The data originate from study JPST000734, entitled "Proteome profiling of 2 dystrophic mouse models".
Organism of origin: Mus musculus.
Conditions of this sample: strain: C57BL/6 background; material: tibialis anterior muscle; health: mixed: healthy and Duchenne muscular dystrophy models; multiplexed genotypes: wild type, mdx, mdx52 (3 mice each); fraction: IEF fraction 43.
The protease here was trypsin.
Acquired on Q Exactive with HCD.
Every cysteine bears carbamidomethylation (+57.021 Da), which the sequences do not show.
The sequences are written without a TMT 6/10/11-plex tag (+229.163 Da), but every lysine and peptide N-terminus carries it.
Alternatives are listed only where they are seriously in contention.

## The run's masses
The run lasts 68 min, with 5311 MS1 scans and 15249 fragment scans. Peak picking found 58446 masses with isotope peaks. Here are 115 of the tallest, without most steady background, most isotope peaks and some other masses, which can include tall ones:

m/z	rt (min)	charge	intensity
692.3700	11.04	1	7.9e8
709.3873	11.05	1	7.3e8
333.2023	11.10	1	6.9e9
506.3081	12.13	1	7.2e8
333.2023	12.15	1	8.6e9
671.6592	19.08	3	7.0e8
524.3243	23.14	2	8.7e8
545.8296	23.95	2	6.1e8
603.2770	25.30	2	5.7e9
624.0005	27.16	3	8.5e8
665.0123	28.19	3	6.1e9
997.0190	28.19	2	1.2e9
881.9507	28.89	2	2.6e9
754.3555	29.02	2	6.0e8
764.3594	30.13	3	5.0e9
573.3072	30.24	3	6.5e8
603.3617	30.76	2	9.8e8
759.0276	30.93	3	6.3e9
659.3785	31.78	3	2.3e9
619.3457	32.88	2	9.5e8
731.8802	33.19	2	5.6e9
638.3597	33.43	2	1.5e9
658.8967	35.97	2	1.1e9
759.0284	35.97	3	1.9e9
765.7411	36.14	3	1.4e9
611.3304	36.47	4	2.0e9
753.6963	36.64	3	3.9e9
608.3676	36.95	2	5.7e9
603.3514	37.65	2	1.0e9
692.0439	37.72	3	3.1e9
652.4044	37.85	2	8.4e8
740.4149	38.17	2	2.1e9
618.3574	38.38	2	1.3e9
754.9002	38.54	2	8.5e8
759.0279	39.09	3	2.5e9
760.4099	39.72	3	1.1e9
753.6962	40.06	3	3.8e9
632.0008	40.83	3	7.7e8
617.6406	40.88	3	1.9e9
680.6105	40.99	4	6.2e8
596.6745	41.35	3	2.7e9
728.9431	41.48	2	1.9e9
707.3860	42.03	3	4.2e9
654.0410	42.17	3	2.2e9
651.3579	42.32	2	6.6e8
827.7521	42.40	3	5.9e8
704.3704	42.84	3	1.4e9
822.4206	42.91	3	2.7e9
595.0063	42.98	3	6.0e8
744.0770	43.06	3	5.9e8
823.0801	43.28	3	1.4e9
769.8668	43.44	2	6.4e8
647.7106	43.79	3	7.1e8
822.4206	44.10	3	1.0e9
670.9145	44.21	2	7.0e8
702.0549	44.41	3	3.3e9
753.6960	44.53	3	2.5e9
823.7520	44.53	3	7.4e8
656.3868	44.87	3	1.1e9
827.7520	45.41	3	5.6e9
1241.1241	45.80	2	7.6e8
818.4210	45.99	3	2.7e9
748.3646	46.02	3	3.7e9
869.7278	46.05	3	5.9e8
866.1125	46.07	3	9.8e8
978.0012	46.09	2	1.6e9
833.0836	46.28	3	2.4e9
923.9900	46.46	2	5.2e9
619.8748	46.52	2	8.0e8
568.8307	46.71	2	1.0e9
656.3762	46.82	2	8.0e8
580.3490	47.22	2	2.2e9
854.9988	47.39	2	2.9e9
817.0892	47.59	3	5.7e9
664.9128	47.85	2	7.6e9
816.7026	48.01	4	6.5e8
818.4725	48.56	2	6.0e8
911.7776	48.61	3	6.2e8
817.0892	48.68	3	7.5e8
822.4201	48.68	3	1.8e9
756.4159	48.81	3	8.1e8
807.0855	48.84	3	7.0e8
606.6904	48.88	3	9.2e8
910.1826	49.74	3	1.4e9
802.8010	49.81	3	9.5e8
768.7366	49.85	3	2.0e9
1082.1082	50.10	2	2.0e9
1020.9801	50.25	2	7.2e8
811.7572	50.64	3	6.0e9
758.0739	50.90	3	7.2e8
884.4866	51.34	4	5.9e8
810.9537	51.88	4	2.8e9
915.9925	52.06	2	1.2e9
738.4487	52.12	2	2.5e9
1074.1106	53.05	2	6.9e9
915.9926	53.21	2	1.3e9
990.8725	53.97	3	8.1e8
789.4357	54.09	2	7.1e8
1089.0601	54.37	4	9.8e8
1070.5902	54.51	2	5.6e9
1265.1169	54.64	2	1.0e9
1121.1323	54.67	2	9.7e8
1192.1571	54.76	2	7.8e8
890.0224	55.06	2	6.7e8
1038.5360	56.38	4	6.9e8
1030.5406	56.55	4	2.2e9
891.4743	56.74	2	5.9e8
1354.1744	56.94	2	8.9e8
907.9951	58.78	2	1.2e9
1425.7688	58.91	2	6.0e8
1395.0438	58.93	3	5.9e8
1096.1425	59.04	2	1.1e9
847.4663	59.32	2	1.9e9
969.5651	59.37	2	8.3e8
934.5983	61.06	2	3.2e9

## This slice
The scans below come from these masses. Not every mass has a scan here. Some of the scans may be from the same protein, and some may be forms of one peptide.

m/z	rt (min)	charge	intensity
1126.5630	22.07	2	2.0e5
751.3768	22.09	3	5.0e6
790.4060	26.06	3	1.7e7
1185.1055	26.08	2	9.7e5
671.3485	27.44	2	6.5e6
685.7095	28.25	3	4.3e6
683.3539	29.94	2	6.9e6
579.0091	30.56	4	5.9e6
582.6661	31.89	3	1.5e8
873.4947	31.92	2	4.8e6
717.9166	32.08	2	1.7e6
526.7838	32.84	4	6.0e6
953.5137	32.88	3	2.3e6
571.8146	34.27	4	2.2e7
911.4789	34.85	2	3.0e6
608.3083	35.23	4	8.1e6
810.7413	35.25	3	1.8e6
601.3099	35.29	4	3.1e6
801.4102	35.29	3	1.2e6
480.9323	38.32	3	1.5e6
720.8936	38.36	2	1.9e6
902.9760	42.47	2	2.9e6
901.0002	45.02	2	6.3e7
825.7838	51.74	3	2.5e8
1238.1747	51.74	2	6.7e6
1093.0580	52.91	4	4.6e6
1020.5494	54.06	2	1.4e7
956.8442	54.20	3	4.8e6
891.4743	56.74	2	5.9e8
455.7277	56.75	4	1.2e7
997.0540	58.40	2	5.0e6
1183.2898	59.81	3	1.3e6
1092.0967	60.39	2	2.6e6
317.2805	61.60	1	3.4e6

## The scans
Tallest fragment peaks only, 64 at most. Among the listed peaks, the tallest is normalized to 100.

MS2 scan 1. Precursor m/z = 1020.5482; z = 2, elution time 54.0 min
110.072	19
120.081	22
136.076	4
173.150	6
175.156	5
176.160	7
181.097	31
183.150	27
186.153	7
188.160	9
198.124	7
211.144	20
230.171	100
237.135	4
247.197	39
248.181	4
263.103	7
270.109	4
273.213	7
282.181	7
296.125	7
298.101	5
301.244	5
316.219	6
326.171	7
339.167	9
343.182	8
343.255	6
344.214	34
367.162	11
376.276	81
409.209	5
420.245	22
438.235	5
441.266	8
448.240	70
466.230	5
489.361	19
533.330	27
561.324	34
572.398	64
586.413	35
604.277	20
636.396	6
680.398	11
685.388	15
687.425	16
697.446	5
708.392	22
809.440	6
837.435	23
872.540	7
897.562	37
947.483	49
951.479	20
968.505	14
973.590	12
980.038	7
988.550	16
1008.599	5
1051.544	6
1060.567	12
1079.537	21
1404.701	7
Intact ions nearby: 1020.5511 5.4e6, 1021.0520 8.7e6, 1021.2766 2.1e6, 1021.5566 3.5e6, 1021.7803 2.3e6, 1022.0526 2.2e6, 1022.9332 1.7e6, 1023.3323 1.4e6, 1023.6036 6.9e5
Ion assignments: 230.171 [cleaved tag], 376.276 [y1], 448.240 [b1], 572.398 [y3-CH4SO], 897.562 [y6-CH4SO], 561.324 [b2], 533.330 [a2], 837.435 [b4], 120.081 [imm F], 420.245 [a1], 708.392 [b3], 1079.537 [b6], 951.479 [b5], 489.361 [y2], 988.550 [prec-CH4SO^2], 687.425 [y4-CH4SO], 680.398 [a3], 1404.701 [b9], 326.171 [internal PID], 636.396 [y3], 1051.544 [a6], 809.440 [a4]
Plausible peptides:
* W(+31.99)LFENQPIDM(+15.99)IK 90%

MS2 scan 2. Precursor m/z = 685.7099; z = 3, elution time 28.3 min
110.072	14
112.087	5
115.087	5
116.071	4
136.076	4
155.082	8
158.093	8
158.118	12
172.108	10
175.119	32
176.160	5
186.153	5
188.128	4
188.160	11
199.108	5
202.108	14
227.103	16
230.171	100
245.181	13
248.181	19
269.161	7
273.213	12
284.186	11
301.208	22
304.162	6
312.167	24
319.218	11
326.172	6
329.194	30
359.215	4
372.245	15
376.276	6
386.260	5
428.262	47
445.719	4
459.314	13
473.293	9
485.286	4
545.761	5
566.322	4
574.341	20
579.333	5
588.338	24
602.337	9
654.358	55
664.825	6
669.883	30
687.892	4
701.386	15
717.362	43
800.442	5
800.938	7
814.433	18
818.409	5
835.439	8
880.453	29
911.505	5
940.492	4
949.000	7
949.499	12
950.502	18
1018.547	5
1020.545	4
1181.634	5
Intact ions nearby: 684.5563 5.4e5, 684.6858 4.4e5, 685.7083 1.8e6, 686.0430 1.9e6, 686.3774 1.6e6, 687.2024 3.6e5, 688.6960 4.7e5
Ion assignments: 230.171 [cleaved tag], 654.358 [y6], 428.262 [y4], 717.362 [b5], 175.119 [y1], 669.883 [y10^2], 329.194 [y3], 880.453 [y8], 312.167 [y3-NH3], 588.338 [b7^2], 301.208 [b1], 574.341 [a4], 814.433 [b11^2], 227.103 [internal PE], 701.386 [b9^2], 372.245 [b2], 459.314 [internal TK], 273.213 [a1], 602.337 [b4], 473.293 [b3], 155.082 [internal PG], 158.093 [y1-NH3], 326.172 [internal PEV], 818.409 [b6], 199.108 [internal PE-CO], 112.087 [imm R-NH3], 579.333 [b7-H2O^2]
Plausible peptides:
* AATEDTKPEPEVPGR 99%

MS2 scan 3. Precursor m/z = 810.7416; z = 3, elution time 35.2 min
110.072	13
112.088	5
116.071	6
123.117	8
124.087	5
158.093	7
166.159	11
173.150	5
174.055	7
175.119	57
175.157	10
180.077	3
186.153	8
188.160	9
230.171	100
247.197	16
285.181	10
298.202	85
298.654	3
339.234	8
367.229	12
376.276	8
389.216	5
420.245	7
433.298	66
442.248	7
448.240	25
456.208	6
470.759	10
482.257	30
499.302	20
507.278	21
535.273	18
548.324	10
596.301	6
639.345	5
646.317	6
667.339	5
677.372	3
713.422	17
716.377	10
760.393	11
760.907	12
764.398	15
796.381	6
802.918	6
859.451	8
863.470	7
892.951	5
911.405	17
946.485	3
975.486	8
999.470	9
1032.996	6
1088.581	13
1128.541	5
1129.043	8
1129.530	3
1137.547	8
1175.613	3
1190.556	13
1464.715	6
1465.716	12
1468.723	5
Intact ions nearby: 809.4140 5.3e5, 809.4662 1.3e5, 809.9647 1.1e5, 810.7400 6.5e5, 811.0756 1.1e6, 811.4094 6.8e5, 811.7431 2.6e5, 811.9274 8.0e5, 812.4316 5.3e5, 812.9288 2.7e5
Ion assignments: 230.171 [cleaved tag], 175.119 [y1], 482.257 [b2], 911.405 [b6], 110.072 [imm H], 367.229 [b1], 716.377 [y9-NH3^2], 1129.043 [b15^2 iso1], 339.234 [a1], 158.093 [y1-NH3], 796.381 [b5], 596.301 [b3], 646.317 [y5], 456.208 [b6^2], 639.345 [a4], 892.951 [b11^2], 112.088 [imm R-NH3], 389.216 [y3], 667.339 [b4], 1128.541 [b15^2], 298.654 [b3^2]
Plausible peptides:
* HDNAEDAW(+31.99)NLKQEVDR 85%

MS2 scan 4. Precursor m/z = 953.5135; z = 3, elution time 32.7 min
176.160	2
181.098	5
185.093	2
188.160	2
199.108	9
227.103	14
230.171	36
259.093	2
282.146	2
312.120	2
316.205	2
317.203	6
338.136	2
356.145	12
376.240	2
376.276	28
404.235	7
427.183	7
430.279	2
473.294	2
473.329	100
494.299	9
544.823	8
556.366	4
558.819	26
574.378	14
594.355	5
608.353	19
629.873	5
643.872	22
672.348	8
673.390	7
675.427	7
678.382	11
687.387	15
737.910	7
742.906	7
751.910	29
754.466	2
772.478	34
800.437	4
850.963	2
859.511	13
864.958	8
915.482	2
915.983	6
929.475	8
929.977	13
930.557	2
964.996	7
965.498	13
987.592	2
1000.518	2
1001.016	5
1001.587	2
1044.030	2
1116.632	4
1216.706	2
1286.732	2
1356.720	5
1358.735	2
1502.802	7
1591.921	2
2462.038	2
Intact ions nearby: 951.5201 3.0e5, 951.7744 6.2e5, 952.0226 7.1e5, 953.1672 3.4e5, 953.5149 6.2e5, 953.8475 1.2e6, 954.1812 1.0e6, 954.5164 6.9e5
Ion assignments: 473.329 [y2], 230.171 [cleaved tag], 772.478 [y5], 751.910 [b10^2], 376.276 [y1], 558.819 [b6^2], 643.872 [b8^2], 608.353 [b7^2], 687.387 [b9^2], 227.103 [internal EP], 574.378 [y3], 965.498 [b14^2 iso1], 929.977 [b13^2 iso1], 859.511 [y6], 356.145 [internal EPE], 678.382 [b9-H2O^2], 494.299 [b5^2], 199.108 [internal PT], 929.475 [b13^2], 864.958 [b12^2], 742.906 [b10-H2O^2], 675.427 [y4], 1502.802 [b10], 404.235 [b2], 964.996 [b14^2], 427.183 [internal PEEA], 317.203 [b1], 1356.720 [y11], 181.098 [internal PT-H2O], 1116.632 [b6], 800.437 [b11^2], 556.366 [y3-H2O], 1286.732 [b8], 185.093 [internal SP], 930.557 [y7], 1044.030 [b16^2], 259.093 [internal EE], 987.592 [b5], 473.294 [a3], 1001.587 [y8], 754.466 [y5-H2O], 376.240 [a2], 1000.518 [b15^2], 338.136 [internal EPE-H2O]
Plausible peptides:
* SSPKEEVASEPEEAASPTTPK 99%

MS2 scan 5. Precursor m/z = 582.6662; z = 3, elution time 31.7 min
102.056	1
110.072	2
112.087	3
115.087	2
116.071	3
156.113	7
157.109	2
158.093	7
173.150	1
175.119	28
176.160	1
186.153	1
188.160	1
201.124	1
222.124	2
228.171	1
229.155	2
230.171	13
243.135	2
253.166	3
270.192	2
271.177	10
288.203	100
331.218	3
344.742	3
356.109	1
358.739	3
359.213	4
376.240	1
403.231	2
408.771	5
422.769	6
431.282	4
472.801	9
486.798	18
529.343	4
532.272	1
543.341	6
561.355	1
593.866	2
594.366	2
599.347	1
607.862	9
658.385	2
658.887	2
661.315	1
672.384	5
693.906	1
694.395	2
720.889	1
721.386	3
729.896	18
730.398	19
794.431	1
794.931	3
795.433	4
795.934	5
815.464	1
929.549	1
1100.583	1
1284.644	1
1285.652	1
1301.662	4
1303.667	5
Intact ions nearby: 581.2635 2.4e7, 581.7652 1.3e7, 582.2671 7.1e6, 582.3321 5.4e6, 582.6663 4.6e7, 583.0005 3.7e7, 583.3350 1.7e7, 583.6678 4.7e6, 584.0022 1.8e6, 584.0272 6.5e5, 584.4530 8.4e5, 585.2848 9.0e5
Ion assignments: 288.203 [y2], 175.119 [y1], 730.398 [b8^2 iso1], 729.896 [b8^2], 486.798 [b4^2], 230.171 [cleaved tag], 271.177 [y2-NH3], 607.862 [b6^2], 158.093 [y1-NH3], 422.769 [b3^2], 543.341 [b5^2], 672.384 [b7^2], 359.213 [b1], 331.218 [a1], 358.739 [b2^2], 112.087 [imm R-NH3], 721.386 [b8-NH3^2], 157.109 [y1-H2O], 243.135 [internal LE], 403.231 [y3], 270.192 [y2-H2O], 694.395 [y9^2], 661.315 [y5], 532.272 [y4], 720.889 [b8-H2O^2], 599.347 [b6-NH3^2], 102.056 [imm E]
Plausible peptides:
* EKQQLEEDLR 99%

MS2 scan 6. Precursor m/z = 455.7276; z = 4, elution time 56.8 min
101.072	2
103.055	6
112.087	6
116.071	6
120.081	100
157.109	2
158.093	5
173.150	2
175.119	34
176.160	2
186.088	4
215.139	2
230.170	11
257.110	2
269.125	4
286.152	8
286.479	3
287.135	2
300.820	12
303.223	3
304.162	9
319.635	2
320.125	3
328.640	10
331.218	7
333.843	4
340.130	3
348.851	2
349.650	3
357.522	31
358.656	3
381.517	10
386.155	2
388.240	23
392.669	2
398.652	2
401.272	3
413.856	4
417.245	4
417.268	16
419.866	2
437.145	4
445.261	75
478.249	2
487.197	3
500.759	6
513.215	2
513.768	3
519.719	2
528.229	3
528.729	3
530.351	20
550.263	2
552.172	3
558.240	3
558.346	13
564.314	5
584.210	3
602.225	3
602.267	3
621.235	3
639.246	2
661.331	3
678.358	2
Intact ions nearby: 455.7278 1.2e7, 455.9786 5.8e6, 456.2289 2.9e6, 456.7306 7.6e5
Ion assignments: 120.081 [imm F], 445.261 [b3], 175.119 [y1], 388.240 [b2], 530.351 [a4], 417.268 [a3], 558.346 [b4], 230.170 [cleaved tag], 304.162 [y2], 286.152 [y2-H2O], 331.218 [b1], 112.087 [imm R-NH3], 158.093 [y1-NH3], 564.314 [y4], 186.088 [internal GQ], 417.245 [y3], 661.331 [y5-NH3], 558.240 [y9^2], 303.223 [a1], 157.109 [y1-H2O], 678.358 [y5], 101.072 [imm Q], 287.135 [y2-NH3]
Plausible peptides:
* TGGLFGQVDNFLER plus a calcium ion in place of two protons (+37.947 Da), site not determined 90%

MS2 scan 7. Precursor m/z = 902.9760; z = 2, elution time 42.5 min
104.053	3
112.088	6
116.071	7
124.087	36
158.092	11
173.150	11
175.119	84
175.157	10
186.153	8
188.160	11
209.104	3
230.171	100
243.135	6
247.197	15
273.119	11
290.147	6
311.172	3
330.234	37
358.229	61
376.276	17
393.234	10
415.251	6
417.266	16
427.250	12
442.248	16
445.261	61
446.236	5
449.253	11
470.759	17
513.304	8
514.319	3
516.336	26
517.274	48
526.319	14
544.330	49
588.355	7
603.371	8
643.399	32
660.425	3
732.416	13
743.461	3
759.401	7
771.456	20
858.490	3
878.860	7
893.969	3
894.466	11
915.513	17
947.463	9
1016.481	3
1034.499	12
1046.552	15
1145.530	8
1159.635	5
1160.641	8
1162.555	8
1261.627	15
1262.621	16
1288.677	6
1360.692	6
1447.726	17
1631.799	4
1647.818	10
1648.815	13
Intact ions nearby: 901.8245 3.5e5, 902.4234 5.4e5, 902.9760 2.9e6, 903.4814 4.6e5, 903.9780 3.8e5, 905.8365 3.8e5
Ion assignments: 230.171 [cleaved tag], 175.119 [y1], 445.261 [b2], 358.229 [b1], 544.330 [b3], 517.274 [y5], 330.234 [a1], 643.399 [b4], 516.336 [a3], 771.456 [b5], 915.513 [b7], 1447.726 [y14], 417.266 [a2], 1262.621 [y12 iso1], 1261.627 [y12], 1046.552 [b8], 526.319 [b3-H2O], 427.250 [b2-H2O], 1034.499 [y10], 273.119 [y2-NH3], 894.466 [prec-NH3^2], 158.092 [y1-NH3], 947.463 [y9], 1162.555 [y11], 1145.530 [y11-NH3], 759.401 [y7], 1360.692 [y13], 243.135 [internal LE], 1288.677 [b10], 112.088 [imm R-NH3], 290.147 [y2], 1159.635 [b9], 446.236 [y4], 743.461 [a5], 104.053 [imm M], 1016.481 [y10-H2O], 858.490 [b6], 893.969 [prec-H2O^2]
Plausible peptides:
* QSVVQSGMLEAGVDR 99%

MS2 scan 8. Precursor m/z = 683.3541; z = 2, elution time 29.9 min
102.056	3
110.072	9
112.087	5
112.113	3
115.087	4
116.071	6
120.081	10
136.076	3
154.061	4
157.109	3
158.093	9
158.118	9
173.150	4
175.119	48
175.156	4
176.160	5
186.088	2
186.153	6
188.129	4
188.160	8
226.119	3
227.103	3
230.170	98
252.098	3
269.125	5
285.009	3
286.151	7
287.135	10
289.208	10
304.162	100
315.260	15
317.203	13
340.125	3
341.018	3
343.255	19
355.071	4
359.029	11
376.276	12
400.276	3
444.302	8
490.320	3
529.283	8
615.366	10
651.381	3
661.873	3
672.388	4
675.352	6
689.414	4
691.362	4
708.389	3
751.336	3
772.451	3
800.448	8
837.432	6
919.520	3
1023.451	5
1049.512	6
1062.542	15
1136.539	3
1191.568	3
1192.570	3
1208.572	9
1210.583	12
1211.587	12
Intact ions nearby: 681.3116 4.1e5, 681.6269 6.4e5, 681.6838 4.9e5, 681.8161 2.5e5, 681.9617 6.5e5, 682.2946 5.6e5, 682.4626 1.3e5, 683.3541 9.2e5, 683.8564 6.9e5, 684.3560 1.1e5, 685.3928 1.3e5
Ion assignments: no ion series assigned
Plausible peptides: unknown

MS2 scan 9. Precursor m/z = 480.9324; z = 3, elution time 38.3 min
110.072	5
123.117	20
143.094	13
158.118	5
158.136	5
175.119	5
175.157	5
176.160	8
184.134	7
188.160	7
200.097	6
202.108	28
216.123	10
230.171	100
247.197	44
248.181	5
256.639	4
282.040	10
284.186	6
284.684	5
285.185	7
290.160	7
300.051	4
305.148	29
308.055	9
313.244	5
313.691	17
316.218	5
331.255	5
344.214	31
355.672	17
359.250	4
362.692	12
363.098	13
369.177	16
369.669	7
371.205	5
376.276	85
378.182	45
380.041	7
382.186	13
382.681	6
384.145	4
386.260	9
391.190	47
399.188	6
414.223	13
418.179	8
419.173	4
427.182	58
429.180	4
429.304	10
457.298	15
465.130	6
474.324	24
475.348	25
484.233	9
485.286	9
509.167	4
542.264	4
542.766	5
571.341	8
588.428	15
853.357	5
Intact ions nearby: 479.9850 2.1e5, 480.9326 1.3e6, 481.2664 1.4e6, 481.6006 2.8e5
Ion assignments: 230.171 [cleaved tag], 376.276 [y1], 344.214 [b1], 475.348 [y2], 457.298 [b2], 588.428 [y3], 362.692 [y4-NH3^2], 429.304 [a2], 484.233 [y6-NH3^2], 571.341 [b3], 853.357 [b5], 316.218 [a1], 371.205 [y4^2], 359.250 [y1-NH3]
Plausible peptides:
* NINEDIVK and a calcium ion in place of two protons (+37.947 Da), position not fixed by the fragments 90%

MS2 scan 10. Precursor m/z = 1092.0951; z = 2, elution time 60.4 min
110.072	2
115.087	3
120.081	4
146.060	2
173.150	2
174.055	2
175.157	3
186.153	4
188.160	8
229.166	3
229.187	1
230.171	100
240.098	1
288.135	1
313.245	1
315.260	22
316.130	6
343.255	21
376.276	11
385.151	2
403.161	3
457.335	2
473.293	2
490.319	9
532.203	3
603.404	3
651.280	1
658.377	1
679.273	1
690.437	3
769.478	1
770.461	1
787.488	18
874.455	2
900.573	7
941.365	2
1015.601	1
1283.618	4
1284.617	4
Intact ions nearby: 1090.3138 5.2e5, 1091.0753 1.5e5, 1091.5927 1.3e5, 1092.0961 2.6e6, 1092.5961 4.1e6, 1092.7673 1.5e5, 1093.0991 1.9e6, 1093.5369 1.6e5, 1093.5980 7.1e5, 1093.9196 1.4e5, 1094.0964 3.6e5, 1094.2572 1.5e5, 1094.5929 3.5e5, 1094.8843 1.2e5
Ion assignments: 230.171 [cleaved tag], 315.260 [a1], 343.255 [b1], 787.488 [y5], 376.276 [y1], 490.319 [y2], 900.573 [y6], 316.130 [internal PW(+31.99)], 120.081 [imm F], 1284.617 [b8 iso1], 1283.618 [b8], 603.404 [y3], 690.437 [y4], 403.161 [internal PW(+31.99)S], 532.203 [internal PW(+31.99)SE], 874.455 [b5], 473.293 [y2-NH3], 385.151 [internal PW(+31.99)S-H2O], 769.478 [y5-H2O], 658.377 [b3], 1015.601 [y7], 770.461 [y5-NH3], 679.273 [internal PW(+31.99)SEF], 288.135 [internal PW(+31.99)-CO]
Plausible peptides:
* IPW(+31.99)SEFFDLPSLNK 90%

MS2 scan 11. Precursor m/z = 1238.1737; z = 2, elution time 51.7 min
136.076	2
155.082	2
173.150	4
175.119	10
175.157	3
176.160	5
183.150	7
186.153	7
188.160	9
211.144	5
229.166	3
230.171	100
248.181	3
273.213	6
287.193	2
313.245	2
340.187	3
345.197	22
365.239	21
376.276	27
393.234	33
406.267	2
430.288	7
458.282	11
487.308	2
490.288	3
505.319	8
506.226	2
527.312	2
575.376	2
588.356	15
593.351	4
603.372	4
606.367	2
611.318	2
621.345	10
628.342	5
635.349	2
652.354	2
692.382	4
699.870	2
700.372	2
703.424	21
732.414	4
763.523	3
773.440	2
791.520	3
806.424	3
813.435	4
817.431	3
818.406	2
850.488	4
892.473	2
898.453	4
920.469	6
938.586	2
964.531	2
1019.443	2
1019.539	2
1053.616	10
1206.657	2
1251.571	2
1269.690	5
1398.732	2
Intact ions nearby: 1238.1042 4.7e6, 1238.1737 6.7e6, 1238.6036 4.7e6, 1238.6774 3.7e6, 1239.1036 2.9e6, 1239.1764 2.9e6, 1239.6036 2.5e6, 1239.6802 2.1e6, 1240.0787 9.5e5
Ion assignments: 230.171 [cleaved tag], 376.276 [y1], 703.424 [y4], 588.356 [y3-H2O], 1053.616 [b5], 505.319 [y2], 1269.690 [b7], 850.488 [y5], 813.435 [b10^2], 791.520 [b3], 763.523 [a3], 938.586 [b4], 406.267 [a2], 287.193 [b1], 1398.732 [b8], 635.349 [b7^2], 964.531 [y6], 487.308 [y2-H2O], 700.372 [b8^2 iso1], 699.870 [b8^2], 606.367 [y3], 1206.657 [y8]
Plausible peptides:
* GFKFDTDELNFPTEK 99%

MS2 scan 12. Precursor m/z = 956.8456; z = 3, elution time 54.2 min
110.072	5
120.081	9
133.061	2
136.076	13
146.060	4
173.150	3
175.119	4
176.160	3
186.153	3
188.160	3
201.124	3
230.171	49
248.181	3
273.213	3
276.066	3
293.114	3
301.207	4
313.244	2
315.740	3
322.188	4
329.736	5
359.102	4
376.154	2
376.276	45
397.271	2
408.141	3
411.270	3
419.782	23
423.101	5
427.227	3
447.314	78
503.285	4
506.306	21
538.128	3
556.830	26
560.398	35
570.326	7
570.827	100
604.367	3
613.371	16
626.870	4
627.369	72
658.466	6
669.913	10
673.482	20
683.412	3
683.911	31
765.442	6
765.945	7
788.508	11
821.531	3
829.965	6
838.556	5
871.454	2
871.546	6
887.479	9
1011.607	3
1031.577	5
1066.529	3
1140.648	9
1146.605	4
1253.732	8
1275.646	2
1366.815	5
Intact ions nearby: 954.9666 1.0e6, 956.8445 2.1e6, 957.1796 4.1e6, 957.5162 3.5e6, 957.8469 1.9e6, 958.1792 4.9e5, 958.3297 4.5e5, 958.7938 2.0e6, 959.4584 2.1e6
Ion assignments: 570.827 [b5^2], 447.314 [y2], 627.369 [b6^2], 230.171 [cleaved tag], 376.276 [y1], 560.398 [y3], 683.911 [b7^2], 506.306 [b4^2], 673.482 [y4], 136.076 [imm Y], 788.508 [y5], 1140.648 [b5], 887.479 [b10^2], 1253.732 [b6], 765.945 [b8^2 iso1], 765.442 [b8^2], 658.466 [b2], 871.546 [y6-CH4SO], 829.965 [b9^2], 1366.815 [b7], 423.101 [internal DCM(+15.99)], 1031.577 [y7-CH4SO], 329.736 [b2^2], 1146.605 [y8-CH4SO], 301.207 [b1], 276.066 [internal DC], 1011.607 [b4], 293.114 [internal YE], 408.141 [internal YED], 273.213 [a1], 821.531 [b3], 411.270 [b3^2], 538.128 [internal DCM(+15.99)D], 1275.646 [y16-H2O^2], 376.154 [internal M(+15.99)DL]
Plausible peptides:
* AKYW(+3.99)ELIYEDCM(+15.99)DLIAK 90%

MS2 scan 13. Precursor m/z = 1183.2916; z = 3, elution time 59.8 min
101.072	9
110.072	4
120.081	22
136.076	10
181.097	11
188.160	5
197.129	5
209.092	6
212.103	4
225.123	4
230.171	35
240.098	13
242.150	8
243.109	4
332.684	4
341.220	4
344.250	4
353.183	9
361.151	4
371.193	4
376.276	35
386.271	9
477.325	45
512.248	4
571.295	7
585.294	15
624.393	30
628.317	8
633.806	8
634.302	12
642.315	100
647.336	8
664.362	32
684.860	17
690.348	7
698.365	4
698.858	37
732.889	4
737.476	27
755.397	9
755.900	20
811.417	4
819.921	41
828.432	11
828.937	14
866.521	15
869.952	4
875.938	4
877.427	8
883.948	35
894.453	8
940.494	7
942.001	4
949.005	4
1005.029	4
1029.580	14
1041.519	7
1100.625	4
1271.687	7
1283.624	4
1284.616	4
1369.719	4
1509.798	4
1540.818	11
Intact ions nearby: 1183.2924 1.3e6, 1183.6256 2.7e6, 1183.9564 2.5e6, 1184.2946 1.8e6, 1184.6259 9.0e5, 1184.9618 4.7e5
Ion assignments: 642.315 [b8^2], 477.325 [y2], 819.921 [b11^2], 698.858 [b9^2], 230.171 [cleaved tag], 883.948 [b12^2], 376.276 [y1], 664.362 [b3], 624.393 [y3], 737.476 [y4], 120.081 [imm F], 585.294 [b7^2], 866.521 [y5], 1029.580 [y6], 634.302 [b8-NH3^2 iso1], 1540.818 [y12], 136.076 [imm Y], 755.397 [b10^2], 101.072 [imm Q], 353.183 [internal LEQ-H2O], 386.271 [b1], 894.453 [b5], 242.150 [internal QL], 647.336 [b3-NH3], 877.427 [b5-NH3], 633.806 [b8-NH3^2], 940.494 [b13^2], 1041.519 [b6], 690.348 [b9-NH3^2], 1271.687 [y9], 243.109 [internal QN], 1284.616 [b8 iso1], 512.248 [internal PTAGNA], 811.417 [b11-NH3^2], 1509.798 [b10], 1100.625 [y7], 1283.624 [b8], 332.684 [b3^2], 371.193 [internal LEQ], 341.220 [internal NLL]
Plausible peptides:
* RYDTEFQNLLEQLQPTAGNAYELFTK 99%

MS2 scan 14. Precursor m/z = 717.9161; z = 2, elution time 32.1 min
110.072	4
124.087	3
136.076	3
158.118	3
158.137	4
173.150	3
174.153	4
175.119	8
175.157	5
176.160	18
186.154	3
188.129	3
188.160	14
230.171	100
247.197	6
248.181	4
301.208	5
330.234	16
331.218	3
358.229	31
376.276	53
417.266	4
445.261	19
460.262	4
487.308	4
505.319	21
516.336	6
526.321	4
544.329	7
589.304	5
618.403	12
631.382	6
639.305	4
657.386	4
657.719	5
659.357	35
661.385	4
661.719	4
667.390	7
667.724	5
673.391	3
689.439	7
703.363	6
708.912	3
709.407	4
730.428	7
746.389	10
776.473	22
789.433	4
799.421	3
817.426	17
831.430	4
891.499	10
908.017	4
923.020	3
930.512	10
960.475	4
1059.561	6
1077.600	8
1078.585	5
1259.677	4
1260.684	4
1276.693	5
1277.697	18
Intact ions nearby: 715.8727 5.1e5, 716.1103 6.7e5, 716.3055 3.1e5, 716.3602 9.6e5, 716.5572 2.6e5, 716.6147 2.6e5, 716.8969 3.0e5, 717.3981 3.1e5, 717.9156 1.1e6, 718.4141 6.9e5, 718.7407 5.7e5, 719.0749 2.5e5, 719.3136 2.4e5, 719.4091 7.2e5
Ion assignments: 230.171 [cleaved tag], 376.276 [y1], 659.357 [b4], 358.229 [b1], 776.473 [y5], 505.319 [y2], 445.261 [b2], 817.426 [b6], 330.234 [a1], 618.403 [y3], 746.389 [b5], 891.499 [y6], 930.512 [b7], 1077.600 [y8], 544.329 [b3], 689.439 [y4], 1059.561 [b8], 516.336 [a3], 789.433 [a6], 709.407 [prec-NH3^2], 487.308 [y2-H2O], 417.266 [a2], 526.321 [b3-H2O], 708.912 [prec-H2O^2], 799.421 [b6-H2O]
Plausible peptides:
* QSVDSAIEK 99%

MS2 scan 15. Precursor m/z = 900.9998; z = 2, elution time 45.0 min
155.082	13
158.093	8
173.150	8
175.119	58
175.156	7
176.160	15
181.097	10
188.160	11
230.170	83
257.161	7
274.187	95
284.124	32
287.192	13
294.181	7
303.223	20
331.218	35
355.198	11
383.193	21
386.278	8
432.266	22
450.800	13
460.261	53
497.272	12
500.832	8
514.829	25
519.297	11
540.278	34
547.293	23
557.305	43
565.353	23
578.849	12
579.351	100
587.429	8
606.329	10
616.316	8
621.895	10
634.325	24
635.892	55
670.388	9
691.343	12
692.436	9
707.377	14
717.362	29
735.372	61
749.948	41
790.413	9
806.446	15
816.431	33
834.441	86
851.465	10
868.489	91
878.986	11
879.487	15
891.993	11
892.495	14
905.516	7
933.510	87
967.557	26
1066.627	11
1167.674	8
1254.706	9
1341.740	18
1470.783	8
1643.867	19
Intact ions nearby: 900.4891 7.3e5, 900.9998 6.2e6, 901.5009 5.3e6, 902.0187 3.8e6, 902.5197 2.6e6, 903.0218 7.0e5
Ion assignments: 274.187 [y2], 868.489 [y8], 933.510 [b7], 834.441 [b6], 230.170 [cleaved tag], 735.372 [b5], 175.119 [y1], 460.261 [b2], 557.305 [y5], 331.218 [b1], 540.278 [y5-NH3], 816.431 [b6-H2O], 284.124 [internal PGE], 717.362 [b5-H2O], 967.557 [y9], 634.325 [b4], 547.293 [b3], 432.266 [a2], 383.193 [internal PGEV], 303.223 [a1], 1341.740 [b11], 806.446 [a6], 892.495 [prec-H2O^2 iso1], 707.377 [a5], 155.082 [internal PG], 519.297 [a3], 1066.627 [y10], 891.993 [prec-H2O^2], 606.329 [a4], 851.465 [y8-NH3], 1254.706 [y12], 670.388 [y6], 1470.783 [y14], 158.093 [y1-NH3], 1167.674 [y11], 616.316 [b4-H2O], 257.161 [y2-NH3], 905.516 [a7]
Plausible peptides:
* TESSTVVPTLPGEVR 99%

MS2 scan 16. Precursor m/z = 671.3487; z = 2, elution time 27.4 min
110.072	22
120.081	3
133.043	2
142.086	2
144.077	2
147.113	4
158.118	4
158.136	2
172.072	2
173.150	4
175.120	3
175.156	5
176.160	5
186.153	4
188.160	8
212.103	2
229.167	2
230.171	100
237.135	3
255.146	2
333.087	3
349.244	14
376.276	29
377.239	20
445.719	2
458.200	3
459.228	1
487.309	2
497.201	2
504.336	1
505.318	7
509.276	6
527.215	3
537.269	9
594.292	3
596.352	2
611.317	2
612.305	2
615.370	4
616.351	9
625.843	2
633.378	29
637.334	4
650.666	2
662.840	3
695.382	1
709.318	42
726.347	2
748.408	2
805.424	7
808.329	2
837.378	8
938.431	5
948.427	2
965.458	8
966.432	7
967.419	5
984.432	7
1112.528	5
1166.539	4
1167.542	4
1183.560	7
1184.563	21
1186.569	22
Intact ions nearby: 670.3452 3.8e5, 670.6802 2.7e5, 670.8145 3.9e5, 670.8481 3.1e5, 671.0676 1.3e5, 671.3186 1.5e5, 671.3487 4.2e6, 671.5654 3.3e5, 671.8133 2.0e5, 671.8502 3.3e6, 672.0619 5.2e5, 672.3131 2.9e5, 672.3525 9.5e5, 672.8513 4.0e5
Ion assignments: 230.171 [cleaved tag], 709.318 [b4], 376.276 [y1], 633.378 [y3], 377.239 [b1], 349.244 [a1], 537.269 [b2], 616.351 [y3-NH3], 965.458 [y6], 837.378 [b5], 505.318 [y2], 805.424 [y5], 509.276 [a2], 615.370 [y3-H2O], 594.292 [b3], 120.081 [imm F], 662.840 [prec-NH3^2], 333.087 [internal CGD], 133.043 [imm C(cam)], 487.309 [y2-H2O], 748.408 [y4]
Plausible peptides:
* FCGDQEK 99%

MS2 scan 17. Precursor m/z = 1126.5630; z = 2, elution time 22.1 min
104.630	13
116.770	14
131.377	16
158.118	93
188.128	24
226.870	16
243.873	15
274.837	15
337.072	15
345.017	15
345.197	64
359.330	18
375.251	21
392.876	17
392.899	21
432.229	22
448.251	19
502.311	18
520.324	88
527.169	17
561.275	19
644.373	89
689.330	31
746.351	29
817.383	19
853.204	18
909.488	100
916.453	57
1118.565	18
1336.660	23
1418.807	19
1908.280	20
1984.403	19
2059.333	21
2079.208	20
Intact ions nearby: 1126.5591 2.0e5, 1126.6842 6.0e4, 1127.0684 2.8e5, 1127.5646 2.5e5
Ion assignments: 909.488 [y9], 644.373 [y6], 345.197 [b1], 916.453 [b7], 689.330 [b4], 746.351 [b5], 1336.660 [y14], 432.229 [b2], 448.251 [y4], 561.275 [b3], 817.383 [b6]
Plausible peptides:
* DSEQGAVGPASDGAHPVTTAR 99%

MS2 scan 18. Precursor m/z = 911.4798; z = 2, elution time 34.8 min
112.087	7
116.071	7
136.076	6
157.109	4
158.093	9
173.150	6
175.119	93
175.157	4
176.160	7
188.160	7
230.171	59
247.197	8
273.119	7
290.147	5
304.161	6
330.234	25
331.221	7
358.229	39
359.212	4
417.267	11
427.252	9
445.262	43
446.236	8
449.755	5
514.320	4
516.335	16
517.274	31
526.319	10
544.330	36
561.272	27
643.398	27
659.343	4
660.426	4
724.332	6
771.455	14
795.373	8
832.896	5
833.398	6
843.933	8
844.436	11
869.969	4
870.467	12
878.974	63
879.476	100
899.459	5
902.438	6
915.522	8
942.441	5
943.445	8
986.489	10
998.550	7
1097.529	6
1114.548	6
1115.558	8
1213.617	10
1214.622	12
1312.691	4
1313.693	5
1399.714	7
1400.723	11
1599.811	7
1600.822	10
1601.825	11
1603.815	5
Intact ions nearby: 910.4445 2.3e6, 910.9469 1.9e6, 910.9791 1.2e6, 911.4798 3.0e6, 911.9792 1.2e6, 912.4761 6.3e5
Ion assignments: 879.476 [prec-CH4SO^2 iso1], 175.119 [y1], 878.974 [prec-CH4SO^2], 230.171 [cleaved tag], 445.262 [b2], 358.229 [b1], 544.330 [b3], 517.274 [y5], 643.398 [b4], 330.234 [a1], 516.335 [a3], 771.455 [b5], 1214.622 [y12-CH4SO iso1], 417.267 [a2], 1400.723 [y14-CH4SO iso1], 1213.617 [y12-CH4SO], 986.489 [y10-CH4SO], 526.319 [b3-H2O], 158.093 [y1-NH3], 427.252 [b2-H2O], 446.236 [y4], 1115.558 [y11-CH4SO iso1], 273.119 [y2-NH3], 1399.714 [y14-CH4SO], 112.087 [imm R-NH3], 998.550 [b8-CH4SO], 1114.548 [y11-CH4SO], 899.459 [y9-CH4SO], 290.147 [y2], 1313.693 [y13-CH4SO iso1], 1312.691 [y13-CH4SO], 157.109 [y1-H2O]
Plausible peptides:
* QSVVQSGM(+15.99)LEAGVDR selected as M+1 99%

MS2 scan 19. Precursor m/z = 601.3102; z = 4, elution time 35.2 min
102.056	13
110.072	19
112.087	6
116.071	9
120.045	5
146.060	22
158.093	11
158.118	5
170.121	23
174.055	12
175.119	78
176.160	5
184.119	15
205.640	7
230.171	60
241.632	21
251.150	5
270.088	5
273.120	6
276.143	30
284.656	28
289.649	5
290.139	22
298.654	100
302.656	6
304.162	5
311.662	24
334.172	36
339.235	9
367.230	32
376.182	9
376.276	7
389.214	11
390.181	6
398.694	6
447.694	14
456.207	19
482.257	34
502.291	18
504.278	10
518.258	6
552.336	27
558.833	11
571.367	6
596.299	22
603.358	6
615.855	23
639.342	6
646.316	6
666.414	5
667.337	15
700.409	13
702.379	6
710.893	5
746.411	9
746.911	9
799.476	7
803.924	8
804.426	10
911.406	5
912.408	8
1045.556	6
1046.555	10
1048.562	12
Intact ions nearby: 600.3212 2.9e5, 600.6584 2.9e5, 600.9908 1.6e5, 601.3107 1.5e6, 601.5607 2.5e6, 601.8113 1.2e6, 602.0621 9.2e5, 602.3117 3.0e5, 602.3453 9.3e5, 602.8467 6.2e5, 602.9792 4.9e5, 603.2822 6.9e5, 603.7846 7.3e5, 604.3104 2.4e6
Against scan 3, the neutral mass is about 27.99 Da lighter. Recurring here: that scan's b3, b3^2, b4, b6, b6^2, y1, y3 and y5.
Ion assignments: 298.654 [b3^2], 175.119 [y1], 230.171 [cleaved tag], 334.172 [b4^2], 482.257 [b2], 367.230 [b1], 615.855 [y8^2], 596.299 [b3], 290.139 [b3-NH3^2], 241.632 [b2^2], 110.072 [imm H], 456.207 [b6^2], 502.291 [y6^2], 184.119 [b1^2], 667.337 [b4], 447.694 [b6-NH3^2], 102.056 [imm E], 558.833 [y7^2], 389.214 [y3], 158.093 [y1-NH3], 804.426 [y11^2 iso1], 746.911 [y10^2 iso1], 746.411 [y10^2], 339.235 [a1], 803.924 [y11^2], 112.087 [imm R-NH3], 518.258 [y4], 702.379 [y9-NH3^2], 646.316 [y5], 398.694 [b5^2], 639.342 [a4], 390.181 [b5-NH3^2], 273.120 [y2-NH3], 911.406 [b6], 710.893 [y9^2], 289.649 [b3-H2O^2]
Plausible peptides:
* HDNAEDAW(+3.99)NLKQEVDR 90%

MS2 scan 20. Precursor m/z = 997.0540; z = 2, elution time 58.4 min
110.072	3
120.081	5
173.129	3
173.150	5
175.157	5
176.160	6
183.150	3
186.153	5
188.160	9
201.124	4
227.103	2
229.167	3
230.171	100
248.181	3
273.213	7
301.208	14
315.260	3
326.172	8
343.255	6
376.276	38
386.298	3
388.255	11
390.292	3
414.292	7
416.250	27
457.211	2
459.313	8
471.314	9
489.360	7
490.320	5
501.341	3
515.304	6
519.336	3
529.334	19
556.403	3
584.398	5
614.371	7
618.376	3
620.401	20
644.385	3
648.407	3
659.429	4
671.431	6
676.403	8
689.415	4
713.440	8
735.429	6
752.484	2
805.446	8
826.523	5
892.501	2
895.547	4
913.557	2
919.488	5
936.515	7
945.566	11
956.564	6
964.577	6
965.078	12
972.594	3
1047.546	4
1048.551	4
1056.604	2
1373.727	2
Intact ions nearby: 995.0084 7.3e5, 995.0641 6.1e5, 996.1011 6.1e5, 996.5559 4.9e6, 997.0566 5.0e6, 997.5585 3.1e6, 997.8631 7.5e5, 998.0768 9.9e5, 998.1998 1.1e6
Ion assignments: 230.171 [cleaved tag], 376.276 [y1], 416.250 [b1], 620.401 [y3], 529.334 [b2], 388.255 [a1], 945.566 [y6], 805.446 [b4], 676.403 [b3], 326.172 [internal PID], 489.360 [y2], 735.429 [y4], 120.081 [imm F], 919.488 [b5], 1048.551 [b6 iso1], 1047.546 [b6], 501.341 [a2], 648.407 [a3], 457.211 [internal PIDM], 1056.604 [y7-NH3]
Plausible peptides:
* WLFENQPIDMIK selected as M+1 99%

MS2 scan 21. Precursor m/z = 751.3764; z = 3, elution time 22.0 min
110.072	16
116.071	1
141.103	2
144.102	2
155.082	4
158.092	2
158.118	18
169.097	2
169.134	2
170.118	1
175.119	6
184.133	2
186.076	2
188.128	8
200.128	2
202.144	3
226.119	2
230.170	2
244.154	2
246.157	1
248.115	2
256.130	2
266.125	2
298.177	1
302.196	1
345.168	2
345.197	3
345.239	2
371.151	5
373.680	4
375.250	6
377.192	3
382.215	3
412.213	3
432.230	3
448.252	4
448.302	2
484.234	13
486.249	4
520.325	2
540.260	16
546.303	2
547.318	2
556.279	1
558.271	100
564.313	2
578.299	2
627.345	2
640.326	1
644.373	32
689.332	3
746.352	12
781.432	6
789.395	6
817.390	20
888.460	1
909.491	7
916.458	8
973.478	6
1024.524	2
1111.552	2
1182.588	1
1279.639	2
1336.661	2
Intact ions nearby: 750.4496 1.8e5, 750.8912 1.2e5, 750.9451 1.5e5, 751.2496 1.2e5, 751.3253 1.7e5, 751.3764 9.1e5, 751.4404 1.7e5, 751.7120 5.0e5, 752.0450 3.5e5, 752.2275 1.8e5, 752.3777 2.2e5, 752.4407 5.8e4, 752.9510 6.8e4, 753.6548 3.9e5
Same neutral mass as scan 17, at another charge and at about the same time. Recurring here: scan 17's b4, b5, b6, b7, y4, y6, y9 and y14.
Ion assignments: 644.373 [y6], 817.390 [b6], 110.072 [imm H], 746.352 [b5], 916.458 [b7], 909.491 [y9], 781.432 [y7], 175.119 [y1], 789.395 [a6], 973.478 [b8], 448.252 [y4], 689.332 [b4], 345.197 [b1], 432.230 [b2], 382.215 [y7-H2O^2], 1024.524 [y10], 158.092 [y1-NH3], 266.125 [internal GAH], 230.170 [cleaved tag], 627.345 [y6-NH3], 256.130 [internal PAS], 1336.661 [y14], 1111.552 [y11], 226.119 [internal GPA], 1279.639 [y13], 547.318 [y5], 298.177 [internal PVT], 246.157 [y2], 888.460 [a7], 556.279 [y11^2], 1182.588 [y12], 640.326 [y13^2]
Plausible peptides:
* DSEQGAVGPASDGAHPVTTAR 99%

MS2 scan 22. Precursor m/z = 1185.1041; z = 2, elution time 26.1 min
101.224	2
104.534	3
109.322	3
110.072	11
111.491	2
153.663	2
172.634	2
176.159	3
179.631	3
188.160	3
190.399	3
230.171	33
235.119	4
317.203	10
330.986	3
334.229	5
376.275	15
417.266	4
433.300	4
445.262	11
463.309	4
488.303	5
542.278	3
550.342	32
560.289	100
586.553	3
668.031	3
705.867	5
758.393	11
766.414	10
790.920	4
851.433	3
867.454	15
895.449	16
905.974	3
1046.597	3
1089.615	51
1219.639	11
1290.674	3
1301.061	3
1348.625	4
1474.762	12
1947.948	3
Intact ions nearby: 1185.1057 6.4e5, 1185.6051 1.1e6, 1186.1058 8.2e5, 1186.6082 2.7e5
Ion assignments: 560.289 [b3], 230.171 [cleaved tag], 550.342 [y3], 895.449 [b6], 867.454 [a6], 376.275 [y1], 1474.762 [y12], 758.393 [b5], 445.262 [b2], 110.072 [imm H], 1219.639 [y9], 766.414 [y5], 317.203 [b1], 417.266 [a2], 235.119 [internal HP], 463.309 [y2], 1290.674 [y10], 542.278 [b3-H2O]
Plausible peptides:
* SQDPTHPSAPQEVTDSSK 99%

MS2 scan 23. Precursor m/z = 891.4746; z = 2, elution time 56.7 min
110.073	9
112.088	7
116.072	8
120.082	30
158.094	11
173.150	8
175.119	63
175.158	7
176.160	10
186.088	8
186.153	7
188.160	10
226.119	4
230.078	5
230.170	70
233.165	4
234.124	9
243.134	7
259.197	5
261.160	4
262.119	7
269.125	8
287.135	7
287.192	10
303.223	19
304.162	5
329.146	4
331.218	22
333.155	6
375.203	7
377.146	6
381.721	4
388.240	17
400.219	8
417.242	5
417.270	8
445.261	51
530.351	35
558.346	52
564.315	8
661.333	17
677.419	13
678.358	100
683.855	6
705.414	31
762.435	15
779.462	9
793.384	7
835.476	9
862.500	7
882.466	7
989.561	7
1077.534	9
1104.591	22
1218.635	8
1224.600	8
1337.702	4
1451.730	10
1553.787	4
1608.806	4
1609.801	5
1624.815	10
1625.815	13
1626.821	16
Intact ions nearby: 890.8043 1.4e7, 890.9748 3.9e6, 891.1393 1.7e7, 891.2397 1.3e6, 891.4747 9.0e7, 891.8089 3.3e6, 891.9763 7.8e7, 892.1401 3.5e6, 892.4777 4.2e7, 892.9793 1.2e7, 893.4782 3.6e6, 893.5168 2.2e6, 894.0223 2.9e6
Against scan 6, the neutral mass is about 37.95 Da lighter. Shared peaks include scan 6's b2, b3, b4, y1, y2, y3, y4 and y5.
Ion assignments: 678.358 [y5], 230.170 [cleaved tag], 175.119 [y1], 558.346 [b4], 445.261 [b3], 530.351 [a4], 705.414 [b5], 120.082 [imm F], 331.218 [b1], 1104.591 [b9], 303.223 [a1], 661.333 [y5-NH3], 388.240 [b2], 762.435 [b6], 677.419 [a5], 158.094 [y1-NH3], 1451.730 [y13], 1077.534 [y9], 234.124 [internal NF-CO], 1218.635 [b10], 186.088 [internal GQ], 564.315 [y4], 1224.600 [y10], 400.219 [y3-NH3], 417.270 [a3], 287.135 [y2-NH3], 882.466 [prec-H2O^2], 262.119 [internal NF], 112.088 [imm R-NH3], 989.561 [b8], 243.134 [internal LE], 793.384 [y6], 375.203 [internal NFL], 333.155 [internal FGQ], 377.146 [internal DNF], 304.162 [y2], 230.078 [internal DN], 417.242 [y3], 261.160 [internal LF], 233.165 [internal LF-CO], 329.146 [internal VDN]
Plausible peptides:
* TGGLFGQVDNFLER 99%

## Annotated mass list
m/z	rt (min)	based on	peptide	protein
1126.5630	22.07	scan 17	DSEQGAVGPASDGAHPVTTAR	Tnxb
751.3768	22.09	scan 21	DSEQGAVGPASDGAHPVTTAR	Tnxb
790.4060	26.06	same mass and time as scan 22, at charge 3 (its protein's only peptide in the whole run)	SQDPTHPSAPQEVTDSSK	Ppp6r1 (rests on one peptide)
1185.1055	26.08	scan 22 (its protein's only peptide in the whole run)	SQDPTHPSAPQEVTDSSK	Ppp6r1 (rests on one peptide)
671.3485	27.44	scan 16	FCGDQEK	Pofut2
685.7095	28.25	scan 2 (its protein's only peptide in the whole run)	AATEDTKPEPEVPGR	Arhgap31 (rests on one peptide)
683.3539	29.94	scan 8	not assigned	-
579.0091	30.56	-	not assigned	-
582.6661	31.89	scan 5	EKQQLEEDLR	Cacna1s
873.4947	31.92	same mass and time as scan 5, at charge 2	EKQQLEEDLR	Cacna1s
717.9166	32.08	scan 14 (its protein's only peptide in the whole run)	QSVDSAIEK	Mmp3 (or a close relative) (rests on one peptide)
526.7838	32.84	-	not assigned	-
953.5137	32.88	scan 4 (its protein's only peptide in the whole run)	SSPKEEVASEPEEAASPTTPK	Nop56 (rests on one peptide)
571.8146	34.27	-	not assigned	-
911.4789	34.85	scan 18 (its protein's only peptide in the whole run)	QSVVQSGM(+15.99)LEAGVDR selected as M+1	Bod1 (rests on one peptide)
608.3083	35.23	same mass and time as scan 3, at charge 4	HDNAEDAW(+31.99)NLKQEVDR	Lrpprc
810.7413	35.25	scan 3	HDNAEDAW(+31.99)NLKQEVDR	Lrpprc
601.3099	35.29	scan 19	HDNAEDAW(+3.99)NLKQEVDR	Lrpprc
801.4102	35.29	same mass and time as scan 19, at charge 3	HDNAEDAW(+3.99)NLKQEVDR	Lrpprc
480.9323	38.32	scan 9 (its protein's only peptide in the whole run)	NINEDIVK plus a calcium ion in place of two protons (+37.947 Da), site not determined	Cav3 (rests on one peptide)
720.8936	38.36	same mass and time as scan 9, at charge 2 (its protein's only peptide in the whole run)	NINEDIVK plus a calcium ion in place of two protons (+37.947 Da), site not determined	Cav3 (rests on one peptide)
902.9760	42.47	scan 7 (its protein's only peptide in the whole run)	QSVVQSGMLEAGVDR	Bod1 (rests on one peptide)
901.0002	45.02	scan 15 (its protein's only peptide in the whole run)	TESSTVVPTLPGEVR	Cp (rests on one peptide)
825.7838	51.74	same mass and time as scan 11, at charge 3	GFKFDTDELNFPTEK	Atp1a2
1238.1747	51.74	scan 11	GFKFDTDELNFPTEK	Atp1a2
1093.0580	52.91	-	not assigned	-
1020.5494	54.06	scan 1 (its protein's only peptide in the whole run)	W(+31.99)LFENQPIDM(+15.99)IK	Xirp2 (rests on one peptide)
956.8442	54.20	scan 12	AKYW(+3.99)ELIYEDCM(+15.99)DLIAK	Cs
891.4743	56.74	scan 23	TGGLFGQVDNFLER	Cacna1s
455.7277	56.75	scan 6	TGGLFGQVDNFLER and a calcium ion in place of two protons (+37.947 Da), position not fixed by the fragments	Cacna1s
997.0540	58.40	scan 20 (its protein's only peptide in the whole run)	WLFENQPIDMIK selected as M+1	Xirp2 (rests on one peptide)
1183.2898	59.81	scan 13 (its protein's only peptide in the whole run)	RYDTEFQNLLEQLQPTAGNAYELFTK	Bak1 (rests on one peptide)
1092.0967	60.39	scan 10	IPW(+31.99)SEFFDLPSLNK	Pofut2
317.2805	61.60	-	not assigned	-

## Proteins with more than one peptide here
- Scans 5, 6 and 23: 2 peptides of Voltage-dependent L-type calcium channel subunit alpha-1S (Cacna1s, Q02789). These scans cover residues 355-364 and 1601-1614 of its 1852 residues.
- Scans 10 and 16: 2 peptides of GDP-fucose protein O-fucosyltransferase 2 (Pofut2, Q8VHI3). These scans cover residues 102-115 and 411-417 of its 429 residues.